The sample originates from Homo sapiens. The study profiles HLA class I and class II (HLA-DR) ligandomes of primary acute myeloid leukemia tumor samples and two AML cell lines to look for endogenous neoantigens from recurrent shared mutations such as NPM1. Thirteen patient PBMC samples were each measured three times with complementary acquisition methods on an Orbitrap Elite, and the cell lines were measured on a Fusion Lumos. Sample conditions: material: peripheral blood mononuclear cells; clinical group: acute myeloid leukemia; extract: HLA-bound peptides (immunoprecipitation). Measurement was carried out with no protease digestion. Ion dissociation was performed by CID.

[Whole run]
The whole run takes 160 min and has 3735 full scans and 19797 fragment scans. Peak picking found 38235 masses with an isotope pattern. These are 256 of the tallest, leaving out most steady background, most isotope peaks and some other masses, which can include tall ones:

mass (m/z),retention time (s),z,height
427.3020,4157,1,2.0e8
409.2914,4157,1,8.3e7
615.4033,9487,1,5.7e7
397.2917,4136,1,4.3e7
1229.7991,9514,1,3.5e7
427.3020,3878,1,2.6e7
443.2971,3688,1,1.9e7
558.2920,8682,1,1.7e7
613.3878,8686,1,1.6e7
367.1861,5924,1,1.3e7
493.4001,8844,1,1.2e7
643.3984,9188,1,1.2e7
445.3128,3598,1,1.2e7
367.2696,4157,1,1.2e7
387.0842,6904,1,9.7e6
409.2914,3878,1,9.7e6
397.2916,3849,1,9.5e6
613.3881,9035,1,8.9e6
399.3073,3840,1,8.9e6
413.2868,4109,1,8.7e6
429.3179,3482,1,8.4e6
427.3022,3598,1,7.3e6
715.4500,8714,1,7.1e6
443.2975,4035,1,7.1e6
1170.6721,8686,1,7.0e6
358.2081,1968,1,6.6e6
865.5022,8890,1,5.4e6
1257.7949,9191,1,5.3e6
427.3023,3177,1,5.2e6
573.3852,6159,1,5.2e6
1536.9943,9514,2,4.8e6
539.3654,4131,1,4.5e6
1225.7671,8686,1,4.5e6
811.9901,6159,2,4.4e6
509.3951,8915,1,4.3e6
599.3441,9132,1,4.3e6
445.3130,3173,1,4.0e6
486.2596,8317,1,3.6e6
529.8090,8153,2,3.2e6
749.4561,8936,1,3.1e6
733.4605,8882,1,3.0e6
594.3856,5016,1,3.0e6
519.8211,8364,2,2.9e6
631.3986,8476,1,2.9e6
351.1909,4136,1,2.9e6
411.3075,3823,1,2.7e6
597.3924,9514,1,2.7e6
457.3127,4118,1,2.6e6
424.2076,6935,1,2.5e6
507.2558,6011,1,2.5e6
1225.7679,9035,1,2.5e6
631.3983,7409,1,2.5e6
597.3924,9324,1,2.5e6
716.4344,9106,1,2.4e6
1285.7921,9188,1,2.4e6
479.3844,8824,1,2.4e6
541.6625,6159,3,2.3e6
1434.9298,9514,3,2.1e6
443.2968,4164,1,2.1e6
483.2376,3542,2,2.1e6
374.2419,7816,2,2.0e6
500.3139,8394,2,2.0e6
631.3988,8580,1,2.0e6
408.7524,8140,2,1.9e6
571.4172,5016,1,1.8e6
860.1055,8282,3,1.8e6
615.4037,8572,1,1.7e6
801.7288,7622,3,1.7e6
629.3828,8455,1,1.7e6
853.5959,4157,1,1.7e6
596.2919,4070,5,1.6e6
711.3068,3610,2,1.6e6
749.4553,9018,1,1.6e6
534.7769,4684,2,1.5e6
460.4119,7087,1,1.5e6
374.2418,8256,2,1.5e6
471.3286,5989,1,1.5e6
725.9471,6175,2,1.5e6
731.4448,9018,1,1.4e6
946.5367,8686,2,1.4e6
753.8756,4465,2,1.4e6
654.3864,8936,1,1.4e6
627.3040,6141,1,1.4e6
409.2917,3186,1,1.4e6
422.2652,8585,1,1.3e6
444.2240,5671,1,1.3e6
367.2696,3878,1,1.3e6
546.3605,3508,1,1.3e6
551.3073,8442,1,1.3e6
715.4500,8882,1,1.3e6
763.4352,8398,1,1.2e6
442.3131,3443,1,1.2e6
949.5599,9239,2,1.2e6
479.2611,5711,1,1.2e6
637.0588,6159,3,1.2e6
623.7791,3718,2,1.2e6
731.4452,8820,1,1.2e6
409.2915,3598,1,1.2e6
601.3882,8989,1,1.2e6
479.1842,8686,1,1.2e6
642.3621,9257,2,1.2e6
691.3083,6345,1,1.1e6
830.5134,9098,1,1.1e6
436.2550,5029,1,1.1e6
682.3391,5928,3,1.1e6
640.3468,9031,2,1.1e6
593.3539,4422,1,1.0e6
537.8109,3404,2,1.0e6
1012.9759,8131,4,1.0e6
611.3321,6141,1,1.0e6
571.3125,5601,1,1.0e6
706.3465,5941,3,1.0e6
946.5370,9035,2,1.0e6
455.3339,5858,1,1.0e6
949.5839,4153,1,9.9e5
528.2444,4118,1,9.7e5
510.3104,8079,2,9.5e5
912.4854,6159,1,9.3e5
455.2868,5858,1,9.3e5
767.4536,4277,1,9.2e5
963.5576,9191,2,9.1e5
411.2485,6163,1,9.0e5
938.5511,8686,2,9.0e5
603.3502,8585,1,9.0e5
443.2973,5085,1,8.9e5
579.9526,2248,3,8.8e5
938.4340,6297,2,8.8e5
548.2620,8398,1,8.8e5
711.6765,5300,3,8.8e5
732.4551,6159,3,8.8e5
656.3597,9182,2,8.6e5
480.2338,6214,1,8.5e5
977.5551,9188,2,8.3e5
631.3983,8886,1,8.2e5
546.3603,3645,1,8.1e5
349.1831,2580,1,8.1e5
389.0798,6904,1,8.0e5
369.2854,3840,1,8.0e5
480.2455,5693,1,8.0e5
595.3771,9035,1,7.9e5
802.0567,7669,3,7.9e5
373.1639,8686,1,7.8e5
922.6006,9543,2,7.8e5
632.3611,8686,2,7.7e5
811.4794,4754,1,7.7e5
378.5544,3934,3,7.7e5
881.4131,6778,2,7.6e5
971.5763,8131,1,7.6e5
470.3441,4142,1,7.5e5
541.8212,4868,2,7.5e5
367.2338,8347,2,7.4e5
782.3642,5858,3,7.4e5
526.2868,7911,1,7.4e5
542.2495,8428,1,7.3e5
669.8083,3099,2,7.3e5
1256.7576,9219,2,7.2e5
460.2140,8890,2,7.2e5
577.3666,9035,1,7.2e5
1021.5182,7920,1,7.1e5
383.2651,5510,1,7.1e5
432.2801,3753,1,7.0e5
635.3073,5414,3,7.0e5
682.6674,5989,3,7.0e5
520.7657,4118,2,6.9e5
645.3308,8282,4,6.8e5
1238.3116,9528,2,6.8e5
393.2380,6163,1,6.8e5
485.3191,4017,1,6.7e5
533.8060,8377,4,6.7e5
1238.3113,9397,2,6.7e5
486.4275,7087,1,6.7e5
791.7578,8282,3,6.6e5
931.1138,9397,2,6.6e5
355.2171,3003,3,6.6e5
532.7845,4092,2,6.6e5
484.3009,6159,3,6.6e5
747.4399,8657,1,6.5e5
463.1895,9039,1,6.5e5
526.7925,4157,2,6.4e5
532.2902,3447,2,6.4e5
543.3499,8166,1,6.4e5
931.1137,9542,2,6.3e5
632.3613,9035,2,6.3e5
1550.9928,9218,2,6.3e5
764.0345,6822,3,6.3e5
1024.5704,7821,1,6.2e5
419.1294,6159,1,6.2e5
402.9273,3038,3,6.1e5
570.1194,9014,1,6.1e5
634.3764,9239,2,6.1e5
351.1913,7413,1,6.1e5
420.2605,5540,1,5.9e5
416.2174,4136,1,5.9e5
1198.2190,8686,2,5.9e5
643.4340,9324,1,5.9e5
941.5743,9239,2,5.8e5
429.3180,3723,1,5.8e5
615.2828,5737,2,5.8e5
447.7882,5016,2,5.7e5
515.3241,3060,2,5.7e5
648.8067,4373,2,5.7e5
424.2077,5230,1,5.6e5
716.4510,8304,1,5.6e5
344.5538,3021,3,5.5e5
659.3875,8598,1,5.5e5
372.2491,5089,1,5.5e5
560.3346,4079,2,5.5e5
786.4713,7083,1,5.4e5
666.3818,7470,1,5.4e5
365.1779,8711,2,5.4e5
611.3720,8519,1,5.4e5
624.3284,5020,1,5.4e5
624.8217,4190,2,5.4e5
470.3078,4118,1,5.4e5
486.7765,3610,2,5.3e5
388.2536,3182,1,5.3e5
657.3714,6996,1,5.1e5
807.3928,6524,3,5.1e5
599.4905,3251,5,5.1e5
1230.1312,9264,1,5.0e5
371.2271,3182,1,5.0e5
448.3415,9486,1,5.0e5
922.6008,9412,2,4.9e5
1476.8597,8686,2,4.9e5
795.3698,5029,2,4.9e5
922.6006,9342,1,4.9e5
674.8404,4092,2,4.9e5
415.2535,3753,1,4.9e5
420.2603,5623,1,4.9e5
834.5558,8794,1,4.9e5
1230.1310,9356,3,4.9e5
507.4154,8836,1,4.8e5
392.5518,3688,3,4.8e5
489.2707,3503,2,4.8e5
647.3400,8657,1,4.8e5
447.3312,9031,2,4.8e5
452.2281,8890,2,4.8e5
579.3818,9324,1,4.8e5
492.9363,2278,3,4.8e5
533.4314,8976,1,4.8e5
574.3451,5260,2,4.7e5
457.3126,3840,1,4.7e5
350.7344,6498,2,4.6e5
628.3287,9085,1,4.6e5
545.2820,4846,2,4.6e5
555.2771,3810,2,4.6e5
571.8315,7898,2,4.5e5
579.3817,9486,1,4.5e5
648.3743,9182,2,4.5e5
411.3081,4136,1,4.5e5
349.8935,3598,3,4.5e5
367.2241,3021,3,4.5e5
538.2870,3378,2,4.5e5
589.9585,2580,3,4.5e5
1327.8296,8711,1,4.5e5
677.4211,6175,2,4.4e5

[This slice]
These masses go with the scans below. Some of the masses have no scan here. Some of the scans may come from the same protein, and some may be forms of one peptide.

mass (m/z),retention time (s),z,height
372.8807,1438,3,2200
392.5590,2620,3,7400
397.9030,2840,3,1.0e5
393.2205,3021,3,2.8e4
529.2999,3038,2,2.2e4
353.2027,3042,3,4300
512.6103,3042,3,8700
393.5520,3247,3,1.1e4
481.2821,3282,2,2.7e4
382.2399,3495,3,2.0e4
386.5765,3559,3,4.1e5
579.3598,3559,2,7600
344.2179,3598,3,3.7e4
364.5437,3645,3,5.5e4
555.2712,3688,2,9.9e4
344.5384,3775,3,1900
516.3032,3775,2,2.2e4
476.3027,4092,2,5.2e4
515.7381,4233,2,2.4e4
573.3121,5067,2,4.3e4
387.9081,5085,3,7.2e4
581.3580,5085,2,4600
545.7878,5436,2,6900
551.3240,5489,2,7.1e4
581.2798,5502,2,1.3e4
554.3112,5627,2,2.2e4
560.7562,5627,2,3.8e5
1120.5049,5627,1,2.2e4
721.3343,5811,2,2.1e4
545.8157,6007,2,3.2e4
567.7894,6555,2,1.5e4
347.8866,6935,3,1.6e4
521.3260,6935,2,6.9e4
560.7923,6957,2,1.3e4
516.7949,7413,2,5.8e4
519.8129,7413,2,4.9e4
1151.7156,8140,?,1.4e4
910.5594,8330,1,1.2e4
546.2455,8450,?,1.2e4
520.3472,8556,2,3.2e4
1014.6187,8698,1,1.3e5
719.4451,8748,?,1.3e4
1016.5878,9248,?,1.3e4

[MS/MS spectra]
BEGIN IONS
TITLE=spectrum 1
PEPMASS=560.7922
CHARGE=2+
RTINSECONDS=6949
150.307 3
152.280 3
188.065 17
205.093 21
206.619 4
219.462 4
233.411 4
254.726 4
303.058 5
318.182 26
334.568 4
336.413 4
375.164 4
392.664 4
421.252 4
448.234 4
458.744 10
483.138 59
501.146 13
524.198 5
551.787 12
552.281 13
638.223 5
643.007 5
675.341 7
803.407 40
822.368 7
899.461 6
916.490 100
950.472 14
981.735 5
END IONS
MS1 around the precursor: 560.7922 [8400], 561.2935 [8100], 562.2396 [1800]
Peak assignments: 318.182 = y2 +IW | 822.368 = y6 | 950.472 = y7 +K | 675.341 = b6 | 803.407 = b7 +Q | 916.490 = b8 +I | 458.744 = b8^2+ | 899.461 = b8-NH3 | 551.787 = precursor-H2O^2+ | 552.281 = precursor-NH3^2+
Shortlist:
1. AVKNDFQIW (0.99)

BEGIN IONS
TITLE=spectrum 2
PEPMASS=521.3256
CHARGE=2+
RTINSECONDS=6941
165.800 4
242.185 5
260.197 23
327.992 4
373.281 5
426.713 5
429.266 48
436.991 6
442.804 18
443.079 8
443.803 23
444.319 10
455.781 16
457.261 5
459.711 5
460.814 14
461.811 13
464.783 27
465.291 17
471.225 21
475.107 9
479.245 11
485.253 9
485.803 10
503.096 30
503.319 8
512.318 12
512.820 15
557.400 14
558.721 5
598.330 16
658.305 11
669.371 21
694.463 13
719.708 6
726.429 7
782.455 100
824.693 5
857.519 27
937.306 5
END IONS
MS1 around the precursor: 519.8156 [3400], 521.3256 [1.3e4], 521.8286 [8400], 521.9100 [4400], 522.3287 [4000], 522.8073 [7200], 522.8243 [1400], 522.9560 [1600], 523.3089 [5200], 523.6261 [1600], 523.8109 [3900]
Peak assignments: 260.197 = y2 +KL | 373.281 = y3 +I | 444.319 = y4 +A | 557.400 = y5 +L | 694.463 = y6 +H | 857.519 = y7 +Y | 429.266 = y7^2+ | 485.803 = y8^2+ +L | 485.253 = b4 | 598.330 = b5 +L | 669.371 = b6 +A | 782.455 = b7 +I | 455.781 = b8^2+ +K | 242.185 = y2-H2O | 512.318 = precursor-H2O^2+ | 512.820 = precursor-NH3^2+
Shortlist:
1. ALYHLAIKL (0.99)

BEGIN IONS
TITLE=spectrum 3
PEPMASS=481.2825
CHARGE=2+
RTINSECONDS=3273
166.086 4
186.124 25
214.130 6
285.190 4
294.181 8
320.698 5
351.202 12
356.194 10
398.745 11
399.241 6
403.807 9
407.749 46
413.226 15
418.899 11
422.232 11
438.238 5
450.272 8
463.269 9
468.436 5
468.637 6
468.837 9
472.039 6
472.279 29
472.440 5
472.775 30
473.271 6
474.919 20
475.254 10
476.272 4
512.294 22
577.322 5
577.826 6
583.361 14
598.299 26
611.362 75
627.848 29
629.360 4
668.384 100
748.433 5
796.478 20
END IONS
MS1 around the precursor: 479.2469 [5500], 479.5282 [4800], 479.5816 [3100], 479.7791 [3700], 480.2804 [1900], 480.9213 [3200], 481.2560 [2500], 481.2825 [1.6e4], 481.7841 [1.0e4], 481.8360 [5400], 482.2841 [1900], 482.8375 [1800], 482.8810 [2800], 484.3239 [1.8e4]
Peak assignments: 166.086 = y1 +F | 294.181 = y2 +K | 351.202 = y3 +G | 450.272 = y4 +V | 748.433 = y7 +IGQ | 214.130 = b2 +GR | 512.294 = b5 +IGQ | 611.362 = b6 +V | 668.384 = b7 +G | 796.478 = b8 +K | 398.745 = b8^2+ | 472.279 = precursor-H2O^2+ | 186.124 = int(GK) | 285.190 = int(VGK)
Shortlist:
1. GRIGQVGKF (0.99)

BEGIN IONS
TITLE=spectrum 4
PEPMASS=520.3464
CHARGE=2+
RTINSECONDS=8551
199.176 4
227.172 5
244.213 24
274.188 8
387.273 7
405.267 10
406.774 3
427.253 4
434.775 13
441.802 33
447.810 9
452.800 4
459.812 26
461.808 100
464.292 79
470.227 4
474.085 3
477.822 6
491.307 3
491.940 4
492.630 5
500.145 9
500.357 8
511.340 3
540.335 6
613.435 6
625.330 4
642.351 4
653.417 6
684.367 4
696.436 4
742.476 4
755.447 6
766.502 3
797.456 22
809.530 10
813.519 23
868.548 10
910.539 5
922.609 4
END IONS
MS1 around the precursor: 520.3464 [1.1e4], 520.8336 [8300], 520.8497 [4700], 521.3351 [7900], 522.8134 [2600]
Peak assignments: 274.188 = y2 +RV | 387.273 = y3 +L | 500.357 = y4 +L | 613.435 = y5 +L | 742.476 = y6 +E | 813.519 = y7 +A | 227.172 = b2 +IL | 427.253 = b4 +AE | 540.335 = b5 +L | 653.417 = b6 +L | 766.502 = b7 +L | 922.609 = b8 +R | 461.808 = b8^2+ | 452.800 = b8-H2O^2+ | 511.340 = precursor-H2O^2+
Shortlist:
1. ILAELLLRV (0.99)

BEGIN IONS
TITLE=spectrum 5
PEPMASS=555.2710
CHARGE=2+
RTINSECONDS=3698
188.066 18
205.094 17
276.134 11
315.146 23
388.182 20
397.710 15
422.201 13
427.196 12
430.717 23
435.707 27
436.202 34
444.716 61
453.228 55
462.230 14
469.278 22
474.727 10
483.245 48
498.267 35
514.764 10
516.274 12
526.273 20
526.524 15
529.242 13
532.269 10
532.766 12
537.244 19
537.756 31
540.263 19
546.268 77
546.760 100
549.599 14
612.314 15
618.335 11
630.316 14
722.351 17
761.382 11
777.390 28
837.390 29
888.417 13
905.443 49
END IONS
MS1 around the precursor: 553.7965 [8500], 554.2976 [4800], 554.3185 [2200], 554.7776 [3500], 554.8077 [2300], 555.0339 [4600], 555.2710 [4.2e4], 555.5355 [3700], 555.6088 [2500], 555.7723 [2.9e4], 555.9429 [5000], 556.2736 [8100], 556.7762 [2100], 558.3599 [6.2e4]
Peak assignments: 205.094 = y1 +W | 722.351 = y5 | 837.390 = y6 +D | 483.245 = y7^2+ +K | 388.182 = b4 | 516.274 = b5 +K | 630.316 = b6 +N | 777.390 = b7 +F | 905.443 = b8 +Q | 453.228 = b8^2+ | 315.146 = y2-H2O | 474.727 = y7-NH3^2+ | 498.267 = b5-H2O | 612.314 = b6-H2O | 888.417 = b8-NH3 | 444.716 = b8-NH3^2+ | 546.268 = precursor-H2O^2+ | 546.760 = precursor-NH3^2+ | 276.134 = int(FQ)
Shortlist:
1. GSKDKNFQW (0.99)

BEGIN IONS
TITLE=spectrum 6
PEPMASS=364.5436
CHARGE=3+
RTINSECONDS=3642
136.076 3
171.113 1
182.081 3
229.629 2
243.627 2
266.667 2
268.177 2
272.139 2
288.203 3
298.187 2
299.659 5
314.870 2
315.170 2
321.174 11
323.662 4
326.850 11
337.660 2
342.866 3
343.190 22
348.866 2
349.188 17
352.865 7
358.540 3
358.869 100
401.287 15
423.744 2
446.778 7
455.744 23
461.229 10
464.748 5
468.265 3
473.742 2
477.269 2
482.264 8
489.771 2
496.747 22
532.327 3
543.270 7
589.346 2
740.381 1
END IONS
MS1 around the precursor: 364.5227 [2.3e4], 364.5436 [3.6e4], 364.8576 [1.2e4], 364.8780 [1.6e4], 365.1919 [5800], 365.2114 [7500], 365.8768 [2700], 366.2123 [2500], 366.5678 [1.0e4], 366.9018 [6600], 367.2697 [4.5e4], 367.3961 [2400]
Peak assignments: 288.203 = y2 +RL | 401.287 = y3 +I | 532.327 = y4 +M | 266.667 = y4^2+ | 589.346 = y5 +G | 482.264 = y8^2+ +RMS | 268.177 = b2-NH3 | 243.627 = b4-NH3^2+ | 543.270 = b5-NH3 | 272.139 = b5-NH3^2+ | 337.660 = b6-NH3^2+ | 358.540 = precursor-H2O^3+ | 358.869 = precursor-NH3^3+
Shortlist:
1. KRMSGMIRL (0.99)

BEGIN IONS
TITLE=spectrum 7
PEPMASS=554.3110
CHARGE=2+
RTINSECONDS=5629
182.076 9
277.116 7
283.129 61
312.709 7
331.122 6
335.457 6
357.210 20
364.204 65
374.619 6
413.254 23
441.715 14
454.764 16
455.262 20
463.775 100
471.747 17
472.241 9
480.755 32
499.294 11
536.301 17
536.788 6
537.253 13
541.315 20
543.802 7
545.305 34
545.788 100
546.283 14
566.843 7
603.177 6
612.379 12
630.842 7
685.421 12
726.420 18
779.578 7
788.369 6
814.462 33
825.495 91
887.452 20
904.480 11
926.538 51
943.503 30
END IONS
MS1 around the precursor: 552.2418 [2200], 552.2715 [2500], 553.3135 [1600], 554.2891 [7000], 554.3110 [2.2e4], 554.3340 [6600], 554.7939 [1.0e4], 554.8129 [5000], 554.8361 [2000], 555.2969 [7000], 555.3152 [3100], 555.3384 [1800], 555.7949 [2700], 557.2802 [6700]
Peak assignments: 283.129 = y2 +TY | 499.294 = b4 | 612.379 = b5 +L | 726.420 = b6 +N | 825.495 = b7 +V | 413.254 = b7^2+ | 926.538 = b8 +T | 463.775 = b8^2+ | 454.764 = b8-H2O^2+ | 455.262 = b8-NH3^2+ | 545.305 = precursor-H2O^2+ | 545.788 = precursor-NH3^2+
Shortlist:
1. RTIQLNVTY (0.99)

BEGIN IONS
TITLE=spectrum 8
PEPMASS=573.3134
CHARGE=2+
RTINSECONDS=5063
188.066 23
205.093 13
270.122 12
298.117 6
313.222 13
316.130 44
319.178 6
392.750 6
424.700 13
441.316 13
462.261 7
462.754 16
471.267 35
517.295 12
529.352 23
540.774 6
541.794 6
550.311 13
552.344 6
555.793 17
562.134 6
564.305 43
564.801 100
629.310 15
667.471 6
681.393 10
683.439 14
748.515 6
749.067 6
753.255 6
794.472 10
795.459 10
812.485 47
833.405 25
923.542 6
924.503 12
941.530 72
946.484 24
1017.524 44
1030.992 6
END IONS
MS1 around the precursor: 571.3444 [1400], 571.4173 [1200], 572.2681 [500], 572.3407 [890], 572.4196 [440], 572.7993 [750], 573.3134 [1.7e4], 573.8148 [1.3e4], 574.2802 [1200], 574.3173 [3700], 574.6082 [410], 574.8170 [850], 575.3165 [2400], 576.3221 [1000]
Peak assignments: 205.093 = y1 +W | 833.405 = y6 | 946.484 = y7 +I | 1017.524 = y8 +A | 313.222 = b3 +KAI | 441.316 = b4 +K | 683.439 = b6 +EL | 812.485 = b7 +E | 941.530 = b8 +E | 471.267 = b8^2+ | 316.130 = y2-H2O | 552.344 = b5-H2O | 794.472 = b7-H2O | 795.459 = b7-NH3 | 924.503 = b8-NH3 | 462.261 = b8-H2O^2+ | 462.754 = b8-NH3^2+ | 564.305 = precursor-H2O^2+ | 564.801 = precursor-NH3^2+
Shortlist:
1. KAIKELEEW (0.99)

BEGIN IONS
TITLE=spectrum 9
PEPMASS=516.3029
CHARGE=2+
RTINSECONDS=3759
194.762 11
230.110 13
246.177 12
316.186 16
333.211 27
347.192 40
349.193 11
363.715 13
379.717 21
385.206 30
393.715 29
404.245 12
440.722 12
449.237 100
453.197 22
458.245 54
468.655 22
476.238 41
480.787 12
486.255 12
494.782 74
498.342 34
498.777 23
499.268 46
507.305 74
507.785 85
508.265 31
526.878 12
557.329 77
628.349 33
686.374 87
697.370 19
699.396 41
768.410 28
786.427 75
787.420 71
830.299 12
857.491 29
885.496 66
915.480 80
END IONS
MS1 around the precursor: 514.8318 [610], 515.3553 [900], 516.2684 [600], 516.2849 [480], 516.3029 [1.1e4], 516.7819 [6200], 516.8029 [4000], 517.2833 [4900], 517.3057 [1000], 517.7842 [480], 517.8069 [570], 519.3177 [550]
Peak assignments: 246.177 = y2 +VK | 333.211 = y3 +S | 404.245 = y4 +A | 628.349 = b6 | 699.396 = b7 +A | 786.427 = b8 +S | 393.715 = b8^2+ | 885.496 = b9 +V | 316.186 = y3-NH3 | 768.410 = b8-H2O | 385.206 = b8-NH3^2+ | 857.491 = a9 | 507.305 = precursor-H2O^2+ | 507.785 = precursor-NH3^2+ | 458.245 = int(RFGP)
Shortlist:
1. GRFGPLASVK (0.90)

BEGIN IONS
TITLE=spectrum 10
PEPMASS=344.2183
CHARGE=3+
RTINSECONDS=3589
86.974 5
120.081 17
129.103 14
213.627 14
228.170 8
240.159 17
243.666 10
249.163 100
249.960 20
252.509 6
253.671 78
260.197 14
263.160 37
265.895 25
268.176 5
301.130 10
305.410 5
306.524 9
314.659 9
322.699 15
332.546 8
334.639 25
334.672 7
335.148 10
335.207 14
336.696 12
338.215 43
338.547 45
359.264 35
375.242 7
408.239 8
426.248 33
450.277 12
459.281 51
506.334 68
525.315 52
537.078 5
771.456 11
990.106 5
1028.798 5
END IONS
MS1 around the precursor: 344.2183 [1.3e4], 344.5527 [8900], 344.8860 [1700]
Peak assignments: 260.197 = y2 +KL | 506.334 = y4 +VF | 253.671 = y4^2+ | 525.315 = b5 | 263.160 = b5^2+ | 771.456 = b7 +VF | 450.277 = b8^2+ +K | 338.215 = precursor-H2O^3+ | 338.547 = precursor-NH3^3+ | 375.242 = int(VFK) | 120.081 = imm. F
Shortlist:
1. ASLPRVFKL (0.50)
2. another sequence or form (0.50)

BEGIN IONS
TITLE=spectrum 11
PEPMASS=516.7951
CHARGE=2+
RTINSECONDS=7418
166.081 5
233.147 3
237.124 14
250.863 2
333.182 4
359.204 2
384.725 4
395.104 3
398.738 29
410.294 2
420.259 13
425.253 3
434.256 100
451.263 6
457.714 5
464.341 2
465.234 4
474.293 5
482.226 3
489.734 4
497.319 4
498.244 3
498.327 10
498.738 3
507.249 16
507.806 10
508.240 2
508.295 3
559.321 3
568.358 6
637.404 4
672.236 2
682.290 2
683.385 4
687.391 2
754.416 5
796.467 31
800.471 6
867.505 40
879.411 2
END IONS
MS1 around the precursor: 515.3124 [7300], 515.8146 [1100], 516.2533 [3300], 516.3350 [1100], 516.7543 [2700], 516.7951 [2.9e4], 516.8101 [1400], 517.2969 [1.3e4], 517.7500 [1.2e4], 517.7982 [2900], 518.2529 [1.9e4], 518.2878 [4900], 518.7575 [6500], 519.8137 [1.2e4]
Peak assignments: 237.124 = y2 +AF | 465.234 = y4 +DI | 497.319 = b5 | 568.358 = b6 +A | 683.385 = b7 +D | 796.467 = b8 +I | 398.738 = b8^2+ | 867.505 = b9 +A | 434.256 = b9^2+ | 425.253 = b9-H2O^2+
Shortlist:
1. GRVALADIAF (0.99)

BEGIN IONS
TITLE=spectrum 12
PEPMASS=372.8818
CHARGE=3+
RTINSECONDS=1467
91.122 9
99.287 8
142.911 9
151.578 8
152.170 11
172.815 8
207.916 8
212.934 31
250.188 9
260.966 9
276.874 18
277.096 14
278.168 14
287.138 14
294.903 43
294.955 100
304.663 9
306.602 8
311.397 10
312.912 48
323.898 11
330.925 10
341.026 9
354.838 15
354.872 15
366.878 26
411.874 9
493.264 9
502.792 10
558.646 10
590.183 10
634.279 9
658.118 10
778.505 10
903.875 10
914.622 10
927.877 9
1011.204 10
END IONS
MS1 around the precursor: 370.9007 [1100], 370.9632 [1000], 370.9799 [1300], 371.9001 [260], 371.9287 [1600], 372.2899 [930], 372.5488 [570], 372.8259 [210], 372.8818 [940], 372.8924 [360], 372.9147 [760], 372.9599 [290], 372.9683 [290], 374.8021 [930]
Peak assignments: none
Shortlist: none found

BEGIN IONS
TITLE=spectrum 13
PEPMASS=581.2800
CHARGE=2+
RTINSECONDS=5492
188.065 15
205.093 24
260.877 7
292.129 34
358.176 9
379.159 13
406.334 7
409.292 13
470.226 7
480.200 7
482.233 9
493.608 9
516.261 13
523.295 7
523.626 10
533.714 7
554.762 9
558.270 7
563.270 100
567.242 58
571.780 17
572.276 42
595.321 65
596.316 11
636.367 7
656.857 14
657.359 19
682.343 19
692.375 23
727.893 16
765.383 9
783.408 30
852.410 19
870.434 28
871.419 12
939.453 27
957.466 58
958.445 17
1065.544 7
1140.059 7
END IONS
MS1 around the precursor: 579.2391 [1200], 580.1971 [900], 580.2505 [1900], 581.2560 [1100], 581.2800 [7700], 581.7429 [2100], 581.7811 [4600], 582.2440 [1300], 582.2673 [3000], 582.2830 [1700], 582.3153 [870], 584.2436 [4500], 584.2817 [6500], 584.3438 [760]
Peak assignments: 292.129 = y2 +SW | 379.159 = y3 +S | 480.200 = y4 +T | 567.242 = y5 +S | 482.233 = b5 | 595.321 = b6 +I | 682.343 = b7 +S | 783.408 = b8 +T | 870.434 = b9 +S | 957.466 = b10 +S | 765.383 = b8-H2O | 852.410 = b9-H2O | 939.453 = b10-H2O | 470.226 = b10-H2O^2+ | 572.276 = precursor-H2O^2+
Shortlist:
1. GSSHLISTSSW (0.99)

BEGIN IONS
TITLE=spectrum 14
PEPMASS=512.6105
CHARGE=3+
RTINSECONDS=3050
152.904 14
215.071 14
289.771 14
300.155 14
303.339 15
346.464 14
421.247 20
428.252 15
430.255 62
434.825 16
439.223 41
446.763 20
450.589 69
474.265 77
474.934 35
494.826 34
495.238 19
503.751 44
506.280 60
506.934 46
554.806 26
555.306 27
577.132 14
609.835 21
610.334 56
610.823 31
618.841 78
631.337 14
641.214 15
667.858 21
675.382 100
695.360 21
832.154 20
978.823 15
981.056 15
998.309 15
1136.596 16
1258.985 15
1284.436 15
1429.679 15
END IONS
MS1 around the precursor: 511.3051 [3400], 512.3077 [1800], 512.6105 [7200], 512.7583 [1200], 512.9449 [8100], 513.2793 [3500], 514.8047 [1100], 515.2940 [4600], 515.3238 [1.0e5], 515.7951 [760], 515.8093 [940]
Peak assignments: 554.806 = y9^2+ | 618.841 = y10^2+ +Q | 675.382 = y11^2+ +L | 450.589 = y11^3+ | 300.155 = b3 +DAL | 506.280 = b9^2+ | 631.337 = b11^2+ +SY | 695.360 = b12^2+ +Q | 609.835 = y10-H2O^2+ | 610.334 = y10-NH3^2+ | 506.934 = precursor-NH3^3+ | 555.306 = y9^2+ iso1
Shortlist:
1. DALQAKVRESYQK (0.99)

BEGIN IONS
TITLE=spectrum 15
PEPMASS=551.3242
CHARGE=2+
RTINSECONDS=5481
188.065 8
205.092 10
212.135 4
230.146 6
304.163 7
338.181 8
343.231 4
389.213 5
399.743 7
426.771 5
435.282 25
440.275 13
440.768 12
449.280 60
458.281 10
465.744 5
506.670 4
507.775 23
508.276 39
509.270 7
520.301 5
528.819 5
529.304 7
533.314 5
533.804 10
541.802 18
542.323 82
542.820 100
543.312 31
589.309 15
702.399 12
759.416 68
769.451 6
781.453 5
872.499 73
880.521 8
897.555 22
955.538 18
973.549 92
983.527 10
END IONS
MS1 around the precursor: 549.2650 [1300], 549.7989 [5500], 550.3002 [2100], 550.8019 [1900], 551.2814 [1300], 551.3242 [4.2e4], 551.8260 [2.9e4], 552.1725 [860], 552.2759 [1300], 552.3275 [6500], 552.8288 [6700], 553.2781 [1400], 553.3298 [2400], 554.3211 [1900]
Peak assignments: 304.163 = y2 +VW | 589.309 = y4 +RE | 702.399 = y5 +L | 759.416 = y6 +G | 872.499 = y7 +I | 973.549 = y8 +T | 230.146 = b2 +KT | 343.231 = b3 +I | 399.743 = b7^2+ | 897.555 = b8 +V | 449.280 = b8^2+ | 955.538 = y8-H2O | 781.453 = b7-NH3 | 880.521 = b8-NH3 | 440.275 = b8-H2O^2+ | 440.768 = b8-NH3^2+ | 542.323 = precursor-H2O^2+ | 542.820 = precursor-NH3^2+
Shortlist:
1. KTIGLREVW (0.99)

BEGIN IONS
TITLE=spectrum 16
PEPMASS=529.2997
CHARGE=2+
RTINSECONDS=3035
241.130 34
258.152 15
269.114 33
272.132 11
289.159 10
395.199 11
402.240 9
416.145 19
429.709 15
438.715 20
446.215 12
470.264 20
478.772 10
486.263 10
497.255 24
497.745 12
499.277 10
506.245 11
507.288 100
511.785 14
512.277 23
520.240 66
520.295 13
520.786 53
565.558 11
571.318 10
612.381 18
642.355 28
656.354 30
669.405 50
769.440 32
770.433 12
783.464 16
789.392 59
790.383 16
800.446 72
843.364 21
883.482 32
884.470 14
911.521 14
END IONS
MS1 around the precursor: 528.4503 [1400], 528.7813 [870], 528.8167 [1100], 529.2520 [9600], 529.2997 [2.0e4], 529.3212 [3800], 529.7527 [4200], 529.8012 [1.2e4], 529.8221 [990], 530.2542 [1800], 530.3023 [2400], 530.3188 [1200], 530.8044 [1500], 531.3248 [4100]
Peak assignments: 289.159 = y2 +NR | 402.240 = y3 +I | 612.381 = y5 +PL | 669.405 = y6 +G | 800.446 = y7 +M | 478.772 = y8^2+ +R | 258.152 = b2 +TR | 446.215 = b4 +MG | 656.354 = b6 +PL | 769.440 = b7 +I | 883.482 = b8 +N | 272.132 = y2-NH3 | 470.264 = y8-NH3^2+ | 241.130 = b2-NH3 | 520.295 = precursor-H2O^2+ | 520.786 = precursor-NH3^2+
Shortlist:
1. TRMGPLINR (0.99)

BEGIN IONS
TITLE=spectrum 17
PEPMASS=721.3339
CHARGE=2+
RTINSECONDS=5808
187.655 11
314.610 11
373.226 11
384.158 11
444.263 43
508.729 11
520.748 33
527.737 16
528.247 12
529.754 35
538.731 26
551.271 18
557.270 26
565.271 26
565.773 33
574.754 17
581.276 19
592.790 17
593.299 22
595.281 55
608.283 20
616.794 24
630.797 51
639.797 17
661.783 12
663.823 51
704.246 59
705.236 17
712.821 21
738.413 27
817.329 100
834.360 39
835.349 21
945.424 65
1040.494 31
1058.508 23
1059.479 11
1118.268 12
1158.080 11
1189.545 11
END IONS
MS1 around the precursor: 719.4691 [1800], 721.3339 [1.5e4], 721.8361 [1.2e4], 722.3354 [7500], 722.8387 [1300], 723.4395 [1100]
Peak assignments: 384.158 = y3 +MAY | 738.413 = y6 +LKL | 663.823 = y11^2+ | 704.246 = b6 | 817.329 = b7 +L | 945.424 = b8 +K | 1058.508 = b9 +L | 529.754 = b9^2+ | 1189.545 = b10 +M | 595.281 = b10^2+ | 630.797 = b11^2+ +A | 1040.494 = b9-H2O | 520.748 = b9-H2O^2+ | 712.821 = precursor-NH3^2+ | 373.226 = int(KLM) | 444.263 = int(KLMA)
Shortlist:
1. DSDRDDLKLMAY (0.99)

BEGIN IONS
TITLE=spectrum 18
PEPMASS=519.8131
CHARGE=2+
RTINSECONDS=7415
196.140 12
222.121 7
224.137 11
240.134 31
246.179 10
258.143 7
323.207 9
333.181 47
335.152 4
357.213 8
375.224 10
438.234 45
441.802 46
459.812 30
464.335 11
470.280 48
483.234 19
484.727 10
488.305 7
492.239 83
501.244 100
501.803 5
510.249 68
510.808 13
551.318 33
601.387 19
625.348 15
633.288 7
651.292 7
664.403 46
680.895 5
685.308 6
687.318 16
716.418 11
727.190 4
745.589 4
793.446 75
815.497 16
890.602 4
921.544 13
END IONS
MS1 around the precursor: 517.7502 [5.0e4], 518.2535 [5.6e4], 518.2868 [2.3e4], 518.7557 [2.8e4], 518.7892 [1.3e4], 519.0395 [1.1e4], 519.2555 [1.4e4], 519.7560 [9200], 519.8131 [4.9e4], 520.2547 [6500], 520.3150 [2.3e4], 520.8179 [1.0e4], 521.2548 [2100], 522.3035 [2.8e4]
Peak assignments: 246.179 = y2 +KV | 375.224 = y3 +E | 488.305 = y4 +L | 601.387 = y5 +L | 438.234 = b4 | 551.318 = b5 +L | 664.403 = b6 +L | 793.446 = b7 +E | 921.544 = b8 +K | 357.213 = y3-H2O | 510.808 = precursor-H2O^2+
Shortlist:
1. PDPKLLEKV (0.98)

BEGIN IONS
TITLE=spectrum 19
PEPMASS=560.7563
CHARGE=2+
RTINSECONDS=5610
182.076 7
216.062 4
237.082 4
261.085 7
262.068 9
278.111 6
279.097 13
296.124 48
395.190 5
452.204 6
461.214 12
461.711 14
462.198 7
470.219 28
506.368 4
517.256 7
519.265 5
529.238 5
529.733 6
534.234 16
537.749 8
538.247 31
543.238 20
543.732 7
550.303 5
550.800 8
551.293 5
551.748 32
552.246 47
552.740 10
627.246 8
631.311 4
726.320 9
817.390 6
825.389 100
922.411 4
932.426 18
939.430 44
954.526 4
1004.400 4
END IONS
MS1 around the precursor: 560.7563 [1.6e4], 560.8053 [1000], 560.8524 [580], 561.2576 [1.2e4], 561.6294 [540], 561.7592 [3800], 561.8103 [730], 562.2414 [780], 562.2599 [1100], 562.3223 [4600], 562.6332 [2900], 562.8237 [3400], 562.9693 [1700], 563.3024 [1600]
Peak assignments: 296.124 = y2 +NY | 395.190 = y3 +V | 631.311 = y5 +HV | 817.390 = y6 +W | 932.426 = y7 +D | 627.246 = b5 | 726.320 = b6 +V | 825.389 = b7 +V | 939.430 = b8 +N | 470.219 = b8^2+ | 278.111 = y2-H2O | 279.097 = y2-NH3 | 922.411 = b8-NH3 | 461.214 = b8-H2O^2+ | 461.711 = b8-NH3^2+ | 551.748 = precursor-H2O^2+ | 552.246 = precursor-NH3^2+
Shortlist:
1. STDWHVVNY (0.99)

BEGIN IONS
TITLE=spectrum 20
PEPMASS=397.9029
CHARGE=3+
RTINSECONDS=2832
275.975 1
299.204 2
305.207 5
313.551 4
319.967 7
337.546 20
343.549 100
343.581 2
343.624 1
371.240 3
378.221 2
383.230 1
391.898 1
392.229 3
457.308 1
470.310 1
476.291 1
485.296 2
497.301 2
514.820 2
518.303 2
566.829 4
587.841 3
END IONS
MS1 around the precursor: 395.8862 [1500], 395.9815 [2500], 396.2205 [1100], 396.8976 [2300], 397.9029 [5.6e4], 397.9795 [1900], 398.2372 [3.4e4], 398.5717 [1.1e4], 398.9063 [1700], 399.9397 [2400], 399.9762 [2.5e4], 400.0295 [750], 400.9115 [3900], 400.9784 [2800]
Peak assignments: 518.303 = y8^2+ | 371.240 = b3 +RTI | 470.310 = b4 +V | 497.301 = b8-NH3^2+ | 391.898 = precursor-H2O^3+ | 392.229 = precursor-NH3^3+
Shortlist:
1. RTIVIRRDY (0.90)

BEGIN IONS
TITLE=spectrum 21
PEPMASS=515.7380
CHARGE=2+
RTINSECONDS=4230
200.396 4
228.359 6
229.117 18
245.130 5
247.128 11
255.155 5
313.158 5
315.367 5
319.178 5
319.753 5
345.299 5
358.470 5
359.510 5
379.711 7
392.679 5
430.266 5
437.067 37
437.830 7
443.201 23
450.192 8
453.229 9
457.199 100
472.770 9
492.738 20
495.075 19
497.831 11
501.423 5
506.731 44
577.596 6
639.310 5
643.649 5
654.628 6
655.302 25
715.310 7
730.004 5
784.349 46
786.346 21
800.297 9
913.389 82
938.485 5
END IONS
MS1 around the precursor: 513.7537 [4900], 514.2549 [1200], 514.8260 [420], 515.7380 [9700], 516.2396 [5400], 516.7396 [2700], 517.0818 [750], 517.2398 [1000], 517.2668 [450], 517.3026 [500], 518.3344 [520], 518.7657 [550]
Peak assignments: 247.128 = y2 +EV | 715.310 = y6 | 786.346 = y7 +A | 245.130 = b2 +LM | 453.229 = b4 +AH | 655.302 = b6 +AM | 784.349 = b7 +E | 392.679 = b7^2+ | 913.389 = b8 +E | 457.199 = b8^2+ | 229.117 = y2-H2O | 450.192 = y8-H2O^2+ | 506.731 = precursor-H2O^2+
Shortlist:
1. LMAHAMEEV (0.99)

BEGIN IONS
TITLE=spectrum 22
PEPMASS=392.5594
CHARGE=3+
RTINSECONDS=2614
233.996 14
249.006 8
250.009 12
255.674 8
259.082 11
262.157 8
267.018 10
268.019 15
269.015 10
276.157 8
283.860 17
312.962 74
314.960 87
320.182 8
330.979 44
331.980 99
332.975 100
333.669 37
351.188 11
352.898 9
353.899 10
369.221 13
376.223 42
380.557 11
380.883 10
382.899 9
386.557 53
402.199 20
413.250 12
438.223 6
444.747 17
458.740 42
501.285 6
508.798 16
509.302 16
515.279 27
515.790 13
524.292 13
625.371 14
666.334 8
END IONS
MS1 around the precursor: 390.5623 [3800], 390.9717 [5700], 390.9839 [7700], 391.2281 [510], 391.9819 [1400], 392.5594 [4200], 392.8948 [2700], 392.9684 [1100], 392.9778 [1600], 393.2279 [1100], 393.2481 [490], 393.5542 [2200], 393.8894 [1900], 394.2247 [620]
Peak assignments: 255.674 = y4^2+ | 625.371 = y5 +D | 413.250 = y7^2+ +SL | 351.188 = b3 +GRH | 438.223 = b4 +S | 276.157 = b5^2+ +L | 666.334 = b6 +D | 333.669 = b6^2+ | 402.199 = b7^2+ +H | 458.740 = b8^2+ +L | 515.279 = b9^2+ +L | 386.557 = precursor-H2O^3+
Shortlist:
1. GRHSLDHLLK (0.99)

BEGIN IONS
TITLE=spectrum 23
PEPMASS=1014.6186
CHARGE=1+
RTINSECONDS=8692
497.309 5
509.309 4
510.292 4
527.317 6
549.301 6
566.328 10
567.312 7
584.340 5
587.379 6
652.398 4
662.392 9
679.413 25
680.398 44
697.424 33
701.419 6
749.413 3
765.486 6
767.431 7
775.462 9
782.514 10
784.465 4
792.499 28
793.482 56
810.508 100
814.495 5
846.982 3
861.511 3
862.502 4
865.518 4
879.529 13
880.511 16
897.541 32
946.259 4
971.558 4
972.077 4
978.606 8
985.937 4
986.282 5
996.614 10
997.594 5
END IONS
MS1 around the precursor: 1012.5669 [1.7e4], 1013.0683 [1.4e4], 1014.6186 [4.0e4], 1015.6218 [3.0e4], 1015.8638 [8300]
Peak assignments: 587.379 = y6 | 701.419 = y7 +N | 814.495 = y8 +I | 527.317 = b5 | 584.340 = b6 +G | 697.424 = b7 +L | 810.508 = b8 +I | 897.541 = b9 +S | 509.309 = b5-H2O | 510.292 = b5-NH3 | 566.328 = b6-H2O | 567.312 = b6-NH3 | 679.413 = b7-H2O | 680.398 = b7-NH3 | 792.499 = b8-H2O | 793.482 = b8-NH3 | 879.529 = b9-H2O | 880.511 = b9-NH3 | 782.514 = a8 | 996.614 = precursor-H2O | 997.594 = precursor-NH3
Shortlist:
1. SLINVGLISV (0.99)

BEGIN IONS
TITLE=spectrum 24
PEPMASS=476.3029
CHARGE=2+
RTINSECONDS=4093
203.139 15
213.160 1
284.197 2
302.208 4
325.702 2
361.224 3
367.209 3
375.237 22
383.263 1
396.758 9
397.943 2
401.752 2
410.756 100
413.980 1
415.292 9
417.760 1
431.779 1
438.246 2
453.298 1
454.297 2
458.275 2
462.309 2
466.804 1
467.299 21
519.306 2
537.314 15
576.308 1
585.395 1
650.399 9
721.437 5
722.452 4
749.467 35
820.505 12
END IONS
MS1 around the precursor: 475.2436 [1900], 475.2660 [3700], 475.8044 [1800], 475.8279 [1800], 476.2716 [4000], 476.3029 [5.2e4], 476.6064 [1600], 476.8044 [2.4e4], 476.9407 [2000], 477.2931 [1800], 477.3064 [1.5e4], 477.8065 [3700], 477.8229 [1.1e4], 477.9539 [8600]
Peak assignments: 203.139 = y2 +AL | 302.208 = y3 +V | 415.292 = y4 +L | 585.395 = y6 +AV | 722.452 = y7 +H | 367.209 = b3 +KTH | 438.246 = b4 +A | 537.314 = b5 +V | 650.399 = b6 +L | 325.702 = b6^2+ | 749.467 = b7 +V | 375.237 = b7^2+ | 820.505 = b8 +A | 410.756 = b8^2+ | 284.197 = y3-H2O | 519.306 = b5-H2O | 401.752 = b8-H2O^2+ | 467.299 = precursor-H2O^2+ | 213.160 = int(VL) | 383.263 = int(AVLV)
Shortlist:
1. KTHAVLVAL (0.99)

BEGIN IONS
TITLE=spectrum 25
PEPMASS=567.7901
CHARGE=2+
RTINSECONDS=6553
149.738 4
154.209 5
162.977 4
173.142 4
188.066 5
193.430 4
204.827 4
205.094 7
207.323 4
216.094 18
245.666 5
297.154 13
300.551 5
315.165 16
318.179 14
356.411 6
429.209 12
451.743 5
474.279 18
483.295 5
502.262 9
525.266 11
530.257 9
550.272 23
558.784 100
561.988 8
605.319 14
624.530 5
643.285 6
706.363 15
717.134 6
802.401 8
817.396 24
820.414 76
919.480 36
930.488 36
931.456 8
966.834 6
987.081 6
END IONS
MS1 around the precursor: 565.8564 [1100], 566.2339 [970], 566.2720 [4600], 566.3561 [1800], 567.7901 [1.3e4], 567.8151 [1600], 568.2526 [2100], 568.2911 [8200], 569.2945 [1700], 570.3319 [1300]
Peak assignments: 205.094 = y1 +W | 318.179 = y2 +L | 474.279 = y3 +R | 605.319 = y4 +M | 706.363 = y5 +T | 820.414 = y6 +N | 919.480 = y7 +V | 216.094 = b2 +NT | 315.165 = b3 +V | 429.209 = b4 +N | 530.257 = b5 +T | 817.396 = b7 +MR | 930.488 = b8 +L | 802.401 = y6-H2O | 502.262 = y8-NH3^2+ | 297.154 = b3-H2O | 643.285 = b6-H2O | 558.784 = precursor-H2O^2+
Shortlist:
1. NTVNTMRLW (0.99)

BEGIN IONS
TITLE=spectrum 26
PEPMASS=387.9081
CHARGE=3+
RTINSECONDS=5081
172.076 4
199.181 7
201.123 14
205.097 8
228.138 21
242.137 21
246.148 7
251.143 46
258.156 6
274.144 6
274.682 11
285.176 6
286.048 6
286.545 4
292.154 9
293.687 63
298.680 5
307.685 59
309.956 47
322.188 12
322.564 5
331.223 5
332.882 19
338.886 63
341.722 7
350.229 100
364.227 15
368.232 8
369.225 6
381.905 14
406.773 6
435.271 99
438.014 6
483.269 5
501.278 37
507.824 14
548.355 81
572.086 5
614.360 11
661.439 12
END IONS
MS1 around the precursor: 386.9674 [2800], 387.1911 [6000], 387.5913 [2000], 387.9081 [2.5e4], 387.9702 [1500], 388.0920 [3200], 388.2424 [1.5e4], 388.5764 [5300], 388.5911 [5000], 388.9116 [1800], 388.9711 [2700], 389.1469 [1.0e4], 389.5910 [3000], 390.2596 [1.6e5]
Peak assignments: 322.188 = y2 +RF | 435.271 = y3 +I | 548.355 = y4 +L | 274.682 = y4^2+ | 661.439 = y5 +I | 331.223 = y5^2+ | 258.156 = b2 +RT | 501.278 = b4 +KD | 251.143 = b4^2+ | 614.360 = b5 +I | 307.685 = b5^2+ | 364.227 = b6^2+ +L | 369.225 = b3-NH3 | 483.269 = b4-H2O | 242.137 = b4-H2O^2+ | 298.680 = b5-H2O^2+ | 381.905 = precursor-H2O^3+
Shortlist:
1. RTKDILIRF (0.99)

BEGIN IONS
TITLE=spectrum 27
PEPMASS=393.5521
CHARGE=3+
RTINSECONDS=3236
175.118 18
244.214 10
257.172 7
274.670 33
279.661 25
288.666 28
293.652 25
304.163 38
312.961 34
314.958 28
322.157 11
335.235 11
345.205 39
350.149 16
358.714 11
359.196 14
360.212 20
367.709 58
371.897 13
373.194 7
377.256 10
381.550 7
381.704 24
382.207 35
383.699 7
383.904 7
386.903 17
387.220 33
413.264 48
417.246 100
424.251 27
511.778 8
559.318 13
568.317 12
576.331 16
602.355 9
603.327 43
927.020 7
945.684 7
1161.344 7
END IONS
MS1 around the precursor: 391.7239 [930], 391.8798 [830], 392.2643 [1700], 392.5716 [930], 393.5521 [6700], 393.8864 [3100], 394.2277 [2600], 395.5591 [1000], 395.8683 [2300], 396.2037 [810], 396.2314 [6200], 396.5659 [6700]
Peak assignments: 175.118 = y1 +R | 304.163 = y2 +E | 417.246 = y3 +L | 603.327 = y4 +W | 383.699 = y5^2+ +Y | 413.264 = b4 | 576.331 = b5 +Y | 288.666 = b5^2+ | 381.704 = b6^2+ +W | 293.652 = y4-NH3^2+ | 279.661 = b5-H2O^2+ | 373.194 = b6-NH3^2+ | 257.172 = a3 | 322.157 = int(YW-CO) | 350.149 = int(YW)
Shortlist:
1. GRAKYWLER (0.99)

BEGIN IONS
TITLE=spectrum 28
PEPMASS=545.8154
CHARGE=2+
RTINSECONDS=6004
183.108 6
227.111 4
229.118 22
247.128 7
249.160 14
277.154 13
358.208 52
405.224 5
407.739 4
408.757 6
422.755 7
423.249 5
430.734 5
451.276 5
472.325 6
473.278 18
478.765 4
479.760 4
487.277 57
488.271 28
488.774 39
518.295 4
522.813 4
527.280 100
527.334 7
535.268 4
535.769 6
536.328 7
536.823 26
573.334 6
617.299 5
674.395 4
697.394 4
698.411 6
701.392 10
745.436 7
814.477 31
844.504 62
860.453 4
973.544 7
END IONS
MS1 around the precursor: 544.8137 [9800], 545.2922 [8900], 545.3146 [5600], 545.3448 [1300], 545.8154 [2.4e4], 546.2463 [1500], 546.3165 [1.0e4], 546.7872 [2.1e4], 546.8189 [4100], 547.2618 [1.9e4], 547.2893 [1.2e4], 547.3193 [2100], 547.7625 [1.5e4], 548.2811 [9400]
Peak assignments: 247.128 = y2 +EV | 573.334 = y5 +RAV | 701.392 = y6 +Q | 814.477 = y7 +L | 407.739 = y7^2+ | 277.154 = b2 +YL | 518.295 = b4 +LQ | 674.395 = b5 +R | 745.436 = b6 +A | 844.504 = b7 +V | 422.755 = b7^2+ | 973.544 = b8 +E | 487.277 = b8^2+ | 229.118 = y2-H2O | 478.765 = b8-NH3^2+ | 249.160 = a2
Shortlist:
1. YLLQRAVEV (0.99)

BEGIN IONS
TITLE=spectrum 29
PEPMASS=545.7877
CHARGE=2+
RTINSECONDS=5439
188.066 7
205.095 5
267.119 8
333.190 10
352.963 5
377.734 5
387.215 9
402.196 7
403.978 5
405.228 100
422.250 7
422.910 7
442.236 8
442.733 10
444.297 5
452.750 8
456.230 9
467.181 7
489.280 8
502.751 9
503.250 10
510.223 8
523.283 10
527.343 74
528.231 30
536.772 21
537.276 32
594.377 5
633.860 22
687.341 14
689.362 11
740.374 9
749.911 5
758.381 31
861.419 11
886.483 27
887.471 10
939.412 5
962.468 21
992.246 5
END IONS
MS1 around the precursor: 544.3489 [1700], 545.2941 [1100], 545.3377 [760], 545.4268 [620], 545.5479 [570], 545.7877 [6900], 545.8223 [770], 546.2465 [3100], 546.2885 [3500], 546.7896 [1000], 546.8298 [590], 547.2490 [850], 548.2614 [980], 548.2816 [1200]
Peak assignments: 205.095 = y1 +W | 333.190 = y2 +K | 861.419 = y7 | 962.468 = y8 +T | 402.196 = b4 | 687.341 = b6 +WV | 758.381 = b7 +A | 886.483 = b8 +K | 740.374 = b7-H2O | 537.276 = precursor-NH3^2+
Shortlist:
1. KTGDWVAKW (0.99)

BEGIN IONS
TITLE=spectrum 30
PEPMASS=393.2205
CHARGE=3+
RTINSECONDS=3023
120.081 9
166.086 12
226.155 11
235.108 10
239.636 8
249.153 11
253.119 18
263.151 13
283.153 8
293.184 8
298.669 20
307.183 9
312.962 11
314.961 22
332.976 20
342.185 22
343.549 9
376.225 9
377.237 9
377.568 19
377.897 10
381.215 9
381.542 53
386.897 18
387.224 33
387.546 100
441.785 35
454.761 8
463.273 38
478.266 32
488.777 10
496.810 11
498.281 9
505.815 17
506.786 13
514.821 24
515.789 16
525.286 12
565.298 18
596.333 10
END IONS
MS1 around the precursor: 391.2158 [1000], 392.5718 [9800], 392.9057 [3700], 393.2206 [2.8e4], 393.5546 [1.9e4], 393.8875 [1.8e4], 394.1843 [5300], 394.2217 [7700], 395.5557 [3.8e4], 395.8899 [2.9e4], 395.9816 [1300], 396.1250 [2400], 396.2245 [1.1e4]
Peak assignments: 166.086 = y1 +F | 253.119 = y2 +S | 381.215 = y3 +K | 478.266 = y4 +P | 239.636 = y4^2+ | 565.298 = y5 +S | 283.153 = y5^2+ | 307.183 = b5^2+ | 463.273 = b8^2+ +SPK | 506.786 = b9^2+ +S | 235.108 = y2-H2O | 263.151 = b4-NH3^2+ | 596.333 = b5-NH3 | 298.669 = b5-NH3^2+ | 342.185 = b6-NH3^2+ | 454.761 = b8-NH3^2+ | 387.546 = precursor-NH3^3+ | 226.155 = int(PK) | 120.081 = imm. F
Shortlist:
1. KRWAASPKSF (0.99)

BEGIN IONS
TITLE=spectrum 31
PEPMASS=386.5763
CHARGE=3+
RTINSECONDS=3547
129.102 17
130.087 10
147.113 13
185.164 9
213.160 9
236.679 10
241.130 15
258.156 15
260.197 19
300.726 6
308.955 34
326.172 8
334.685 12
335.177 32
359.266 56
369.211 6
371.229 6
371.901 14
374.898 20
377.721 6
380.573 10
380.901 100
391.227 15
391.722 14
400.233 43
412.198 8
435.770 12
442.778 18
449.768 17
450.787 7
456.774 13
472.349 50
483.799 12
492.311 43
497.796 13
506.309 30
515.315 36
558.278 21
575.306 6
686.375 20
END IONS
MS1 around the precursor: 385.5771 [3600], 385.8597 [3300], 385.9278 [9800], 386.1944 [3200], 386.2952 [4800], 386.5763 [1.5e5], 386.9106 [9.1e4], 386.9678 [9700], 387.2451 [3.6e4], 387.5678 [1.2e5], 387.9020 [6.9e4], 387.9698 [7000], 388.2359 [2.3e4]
Peak assignments: 147.113 = y1 +K | 260.197 = y2 +L | 359.266 = y3 +V | 472.349 = y4 +I | 236.679 = y4^2+ | 300.726 = y5^2+ +K | 450.787 = y7^2+ +WN | 258.156 = b2 +TR | 558.278 = b4 +WN | 686.375 = b5 +K | 400.233 = b6^2+ +I | 449.768 = b7^2+ +V | 506.309 = b8^2+ +L | 129.102 = y1-H2O | 130.087 = y1-NH3 | 241.130 = b2-NH3 | 334.685 = b5-H2O^2+ | 335.177 = b5-NH3^2+ | 391.227 = b6-H2O^2+ | 391.722 = b6-NH3^2+ | 497.796 = b8-NH3^2+ | 380.573 = precursor-H2O^3+ | 380.901 = precursor-NH3^3+ | 185.164 = int(IV-CO) | 213.160 = int(IV)
Shortlist:
1. TRWNKIVLK (0.99)

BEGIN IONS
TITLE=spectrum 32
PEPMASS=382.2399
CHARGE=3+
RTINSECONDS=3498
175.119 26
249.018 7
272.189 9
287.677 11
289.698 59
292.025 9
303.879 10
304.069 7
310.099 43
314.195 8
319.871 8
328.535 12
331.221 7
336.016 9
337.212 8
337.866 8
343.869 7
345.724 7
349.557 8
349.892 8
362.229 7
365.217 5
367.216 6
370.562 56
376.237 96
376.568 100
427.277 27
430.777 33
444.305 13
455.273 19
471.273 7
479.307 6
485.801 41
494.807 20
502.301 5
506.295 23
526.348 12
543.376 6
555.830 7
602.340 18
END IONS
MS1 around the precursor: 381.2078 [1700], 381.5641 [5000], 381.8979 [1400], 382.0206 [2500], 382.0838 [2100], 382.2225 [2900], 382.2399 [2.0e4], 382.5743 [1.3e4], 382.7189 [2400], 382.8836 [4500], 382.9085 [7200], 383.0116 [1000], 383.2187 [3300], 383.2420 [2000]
Peak assignments: 175.119 = y1 +R | 331.221 = y2 +R | 444.305 = y3 +I | 543.376 = y4 +V | 272.189 = y4^2+ | 345.724 = y5^2+ +F | 430.777 = y7^2+ +GL | 455.273 = b4 | 602.340 = b5 +F | 485.801 = b8^2+ +VIR | 427.277 = y3-NH3 | 526.348 = y4-NH3 | 337.212 = y5-NH3^2+ | 314.195 = a3 | 376.237 = precursor-H2O^3+ | 376.568 = precursor-NH3^3+
Shortlist:
1. QRGLFVIRR (0.99)

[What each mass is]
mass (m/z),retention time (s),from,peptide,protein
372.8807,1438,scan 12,not assigned,-
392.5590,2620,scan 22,GRHSLDHLLK,EXOSC10
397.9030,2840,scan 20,RTIVIRRDY,RPS11
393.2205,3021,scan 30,KRWAASPKSF,TLN1 (or a close relative)
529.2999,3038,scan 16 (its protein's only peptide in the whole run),TRMGPLINR,ALDH9A1 (rests on one peptide)
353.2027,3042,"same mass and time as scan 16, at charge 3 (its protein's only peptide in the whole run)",TRMGPLINR,ALDH9A1 (rests on one peptide)
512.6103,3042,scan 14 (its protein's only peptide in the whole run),DALQAKVRESYQK,NNT (rests on one peptide)
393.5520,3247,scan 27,GRAKYWLER,RANBP2
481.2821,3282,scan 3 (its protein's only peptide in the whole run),GRIGQVGKF,FSAF1 (rests on one peptide)
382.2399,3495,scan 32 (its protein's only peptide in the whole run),QRGLFVIRR,SUDS3 (rests on one peptide)
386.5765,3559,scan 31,TRWNKIVLK,UBL5
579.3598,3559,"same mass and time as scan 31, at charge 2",TRWNKIVLK,UBL5
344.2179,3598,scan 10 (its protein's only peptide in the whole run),ASLPRVFKL (only a guess),"CLCN7, if the peptide is right (rests on one peptide)"
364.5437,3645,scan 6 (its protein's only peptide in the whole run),KRMSGMIRL,GLE1 (rests on one peptide)
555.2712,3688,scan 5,GSKDKNFQW,RANBP2
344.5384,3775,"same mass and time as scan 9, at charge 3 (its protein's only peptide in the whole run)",GRFGPLASVK,U2SURP (rests on one peptide)
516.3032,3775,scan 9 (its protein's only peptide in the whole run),GRFGPLASVK,U2SURP (rests on one peptide)
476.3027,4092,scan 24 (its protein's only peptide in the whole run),KTHAVLVAL,PSMA1 (rests on one peptide)
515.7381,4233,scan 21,LMAHAMEEV,KHDRBS1
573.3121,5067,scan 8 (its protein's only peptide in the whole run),KAIKELEEW,CLTA (rests on one peptide)
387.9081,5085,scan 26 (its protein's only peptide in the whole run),RTKDILIRF,HGSNAT (rests on one peptide)
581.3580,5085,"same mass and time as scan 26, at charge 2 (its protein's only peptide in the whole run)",RTKDILIRF,HGSNAT (rests on one peptide)
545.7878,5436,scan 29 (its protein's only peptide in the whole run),KTGDWVAKW,ASRGL1 (rests on one peptide)
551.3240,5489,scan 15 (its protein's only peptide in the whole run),KTIGLREVW,MSN (or a close relative) (rests on one peptide)
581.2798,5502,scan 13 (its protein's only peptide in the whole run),GSSHLISTSSW,CEP350 (rests on one peptide)
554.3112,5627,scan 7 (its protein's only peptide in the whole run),RTIQLNVTY,CD33 (rests on one peptide)
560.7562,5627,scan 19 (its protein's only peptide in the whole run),STDWHVVNY,DOCK11 (rests on one peptide)
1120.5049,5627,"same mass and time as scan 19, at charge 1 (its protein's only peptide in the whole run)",STDWHVVNY,DOCK11 (rests on one peptide)
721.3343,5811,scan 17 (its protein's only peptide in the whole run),DSDRDDLKLMAY,PAXIP1 (rests on one peptide)
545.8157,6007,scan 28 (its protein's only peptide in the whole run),YLLQRAVEV,TARBP1 (rests on one peptide)
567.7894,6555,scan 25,NTVNTMRLW,PYGL (or a close relative)
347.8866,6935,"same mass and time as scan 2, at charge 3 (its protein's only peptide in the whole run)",ALYHLAIKL,AKAP11 (rests on one peptide)
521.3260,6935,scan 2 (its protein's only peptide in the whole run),ALYHLAIKL,AKAP11 (rests on one peptide)
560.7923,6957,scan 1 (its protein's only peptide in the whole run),AVKNDFQIW,UBAC2 (rests on one peptide)
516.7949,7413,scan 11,GRVALADIAF,MED16
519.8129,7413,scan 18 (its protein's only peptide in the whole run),PDPKLLEKV,ATP10A (rests on one peptide)
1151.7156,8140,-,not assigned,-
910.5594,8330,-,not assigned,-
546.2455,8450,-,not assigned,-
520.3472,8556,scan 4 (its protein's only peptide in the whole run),ILAELLLRV,CDK7 (rests on one peptide)
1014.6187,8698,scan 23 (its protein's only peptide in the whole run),SLINVGLISV,ANP32B (rests on one peptide)
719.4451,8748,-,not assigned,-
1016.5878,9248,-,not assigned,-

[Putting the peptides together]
- Scans 5 and 27: 2 peptides of E3 SUMO-protein ligase RanBP2 (RANBP2, P49792). These scans cover residues 112-120 and 2864-2872 of its 3224 residues.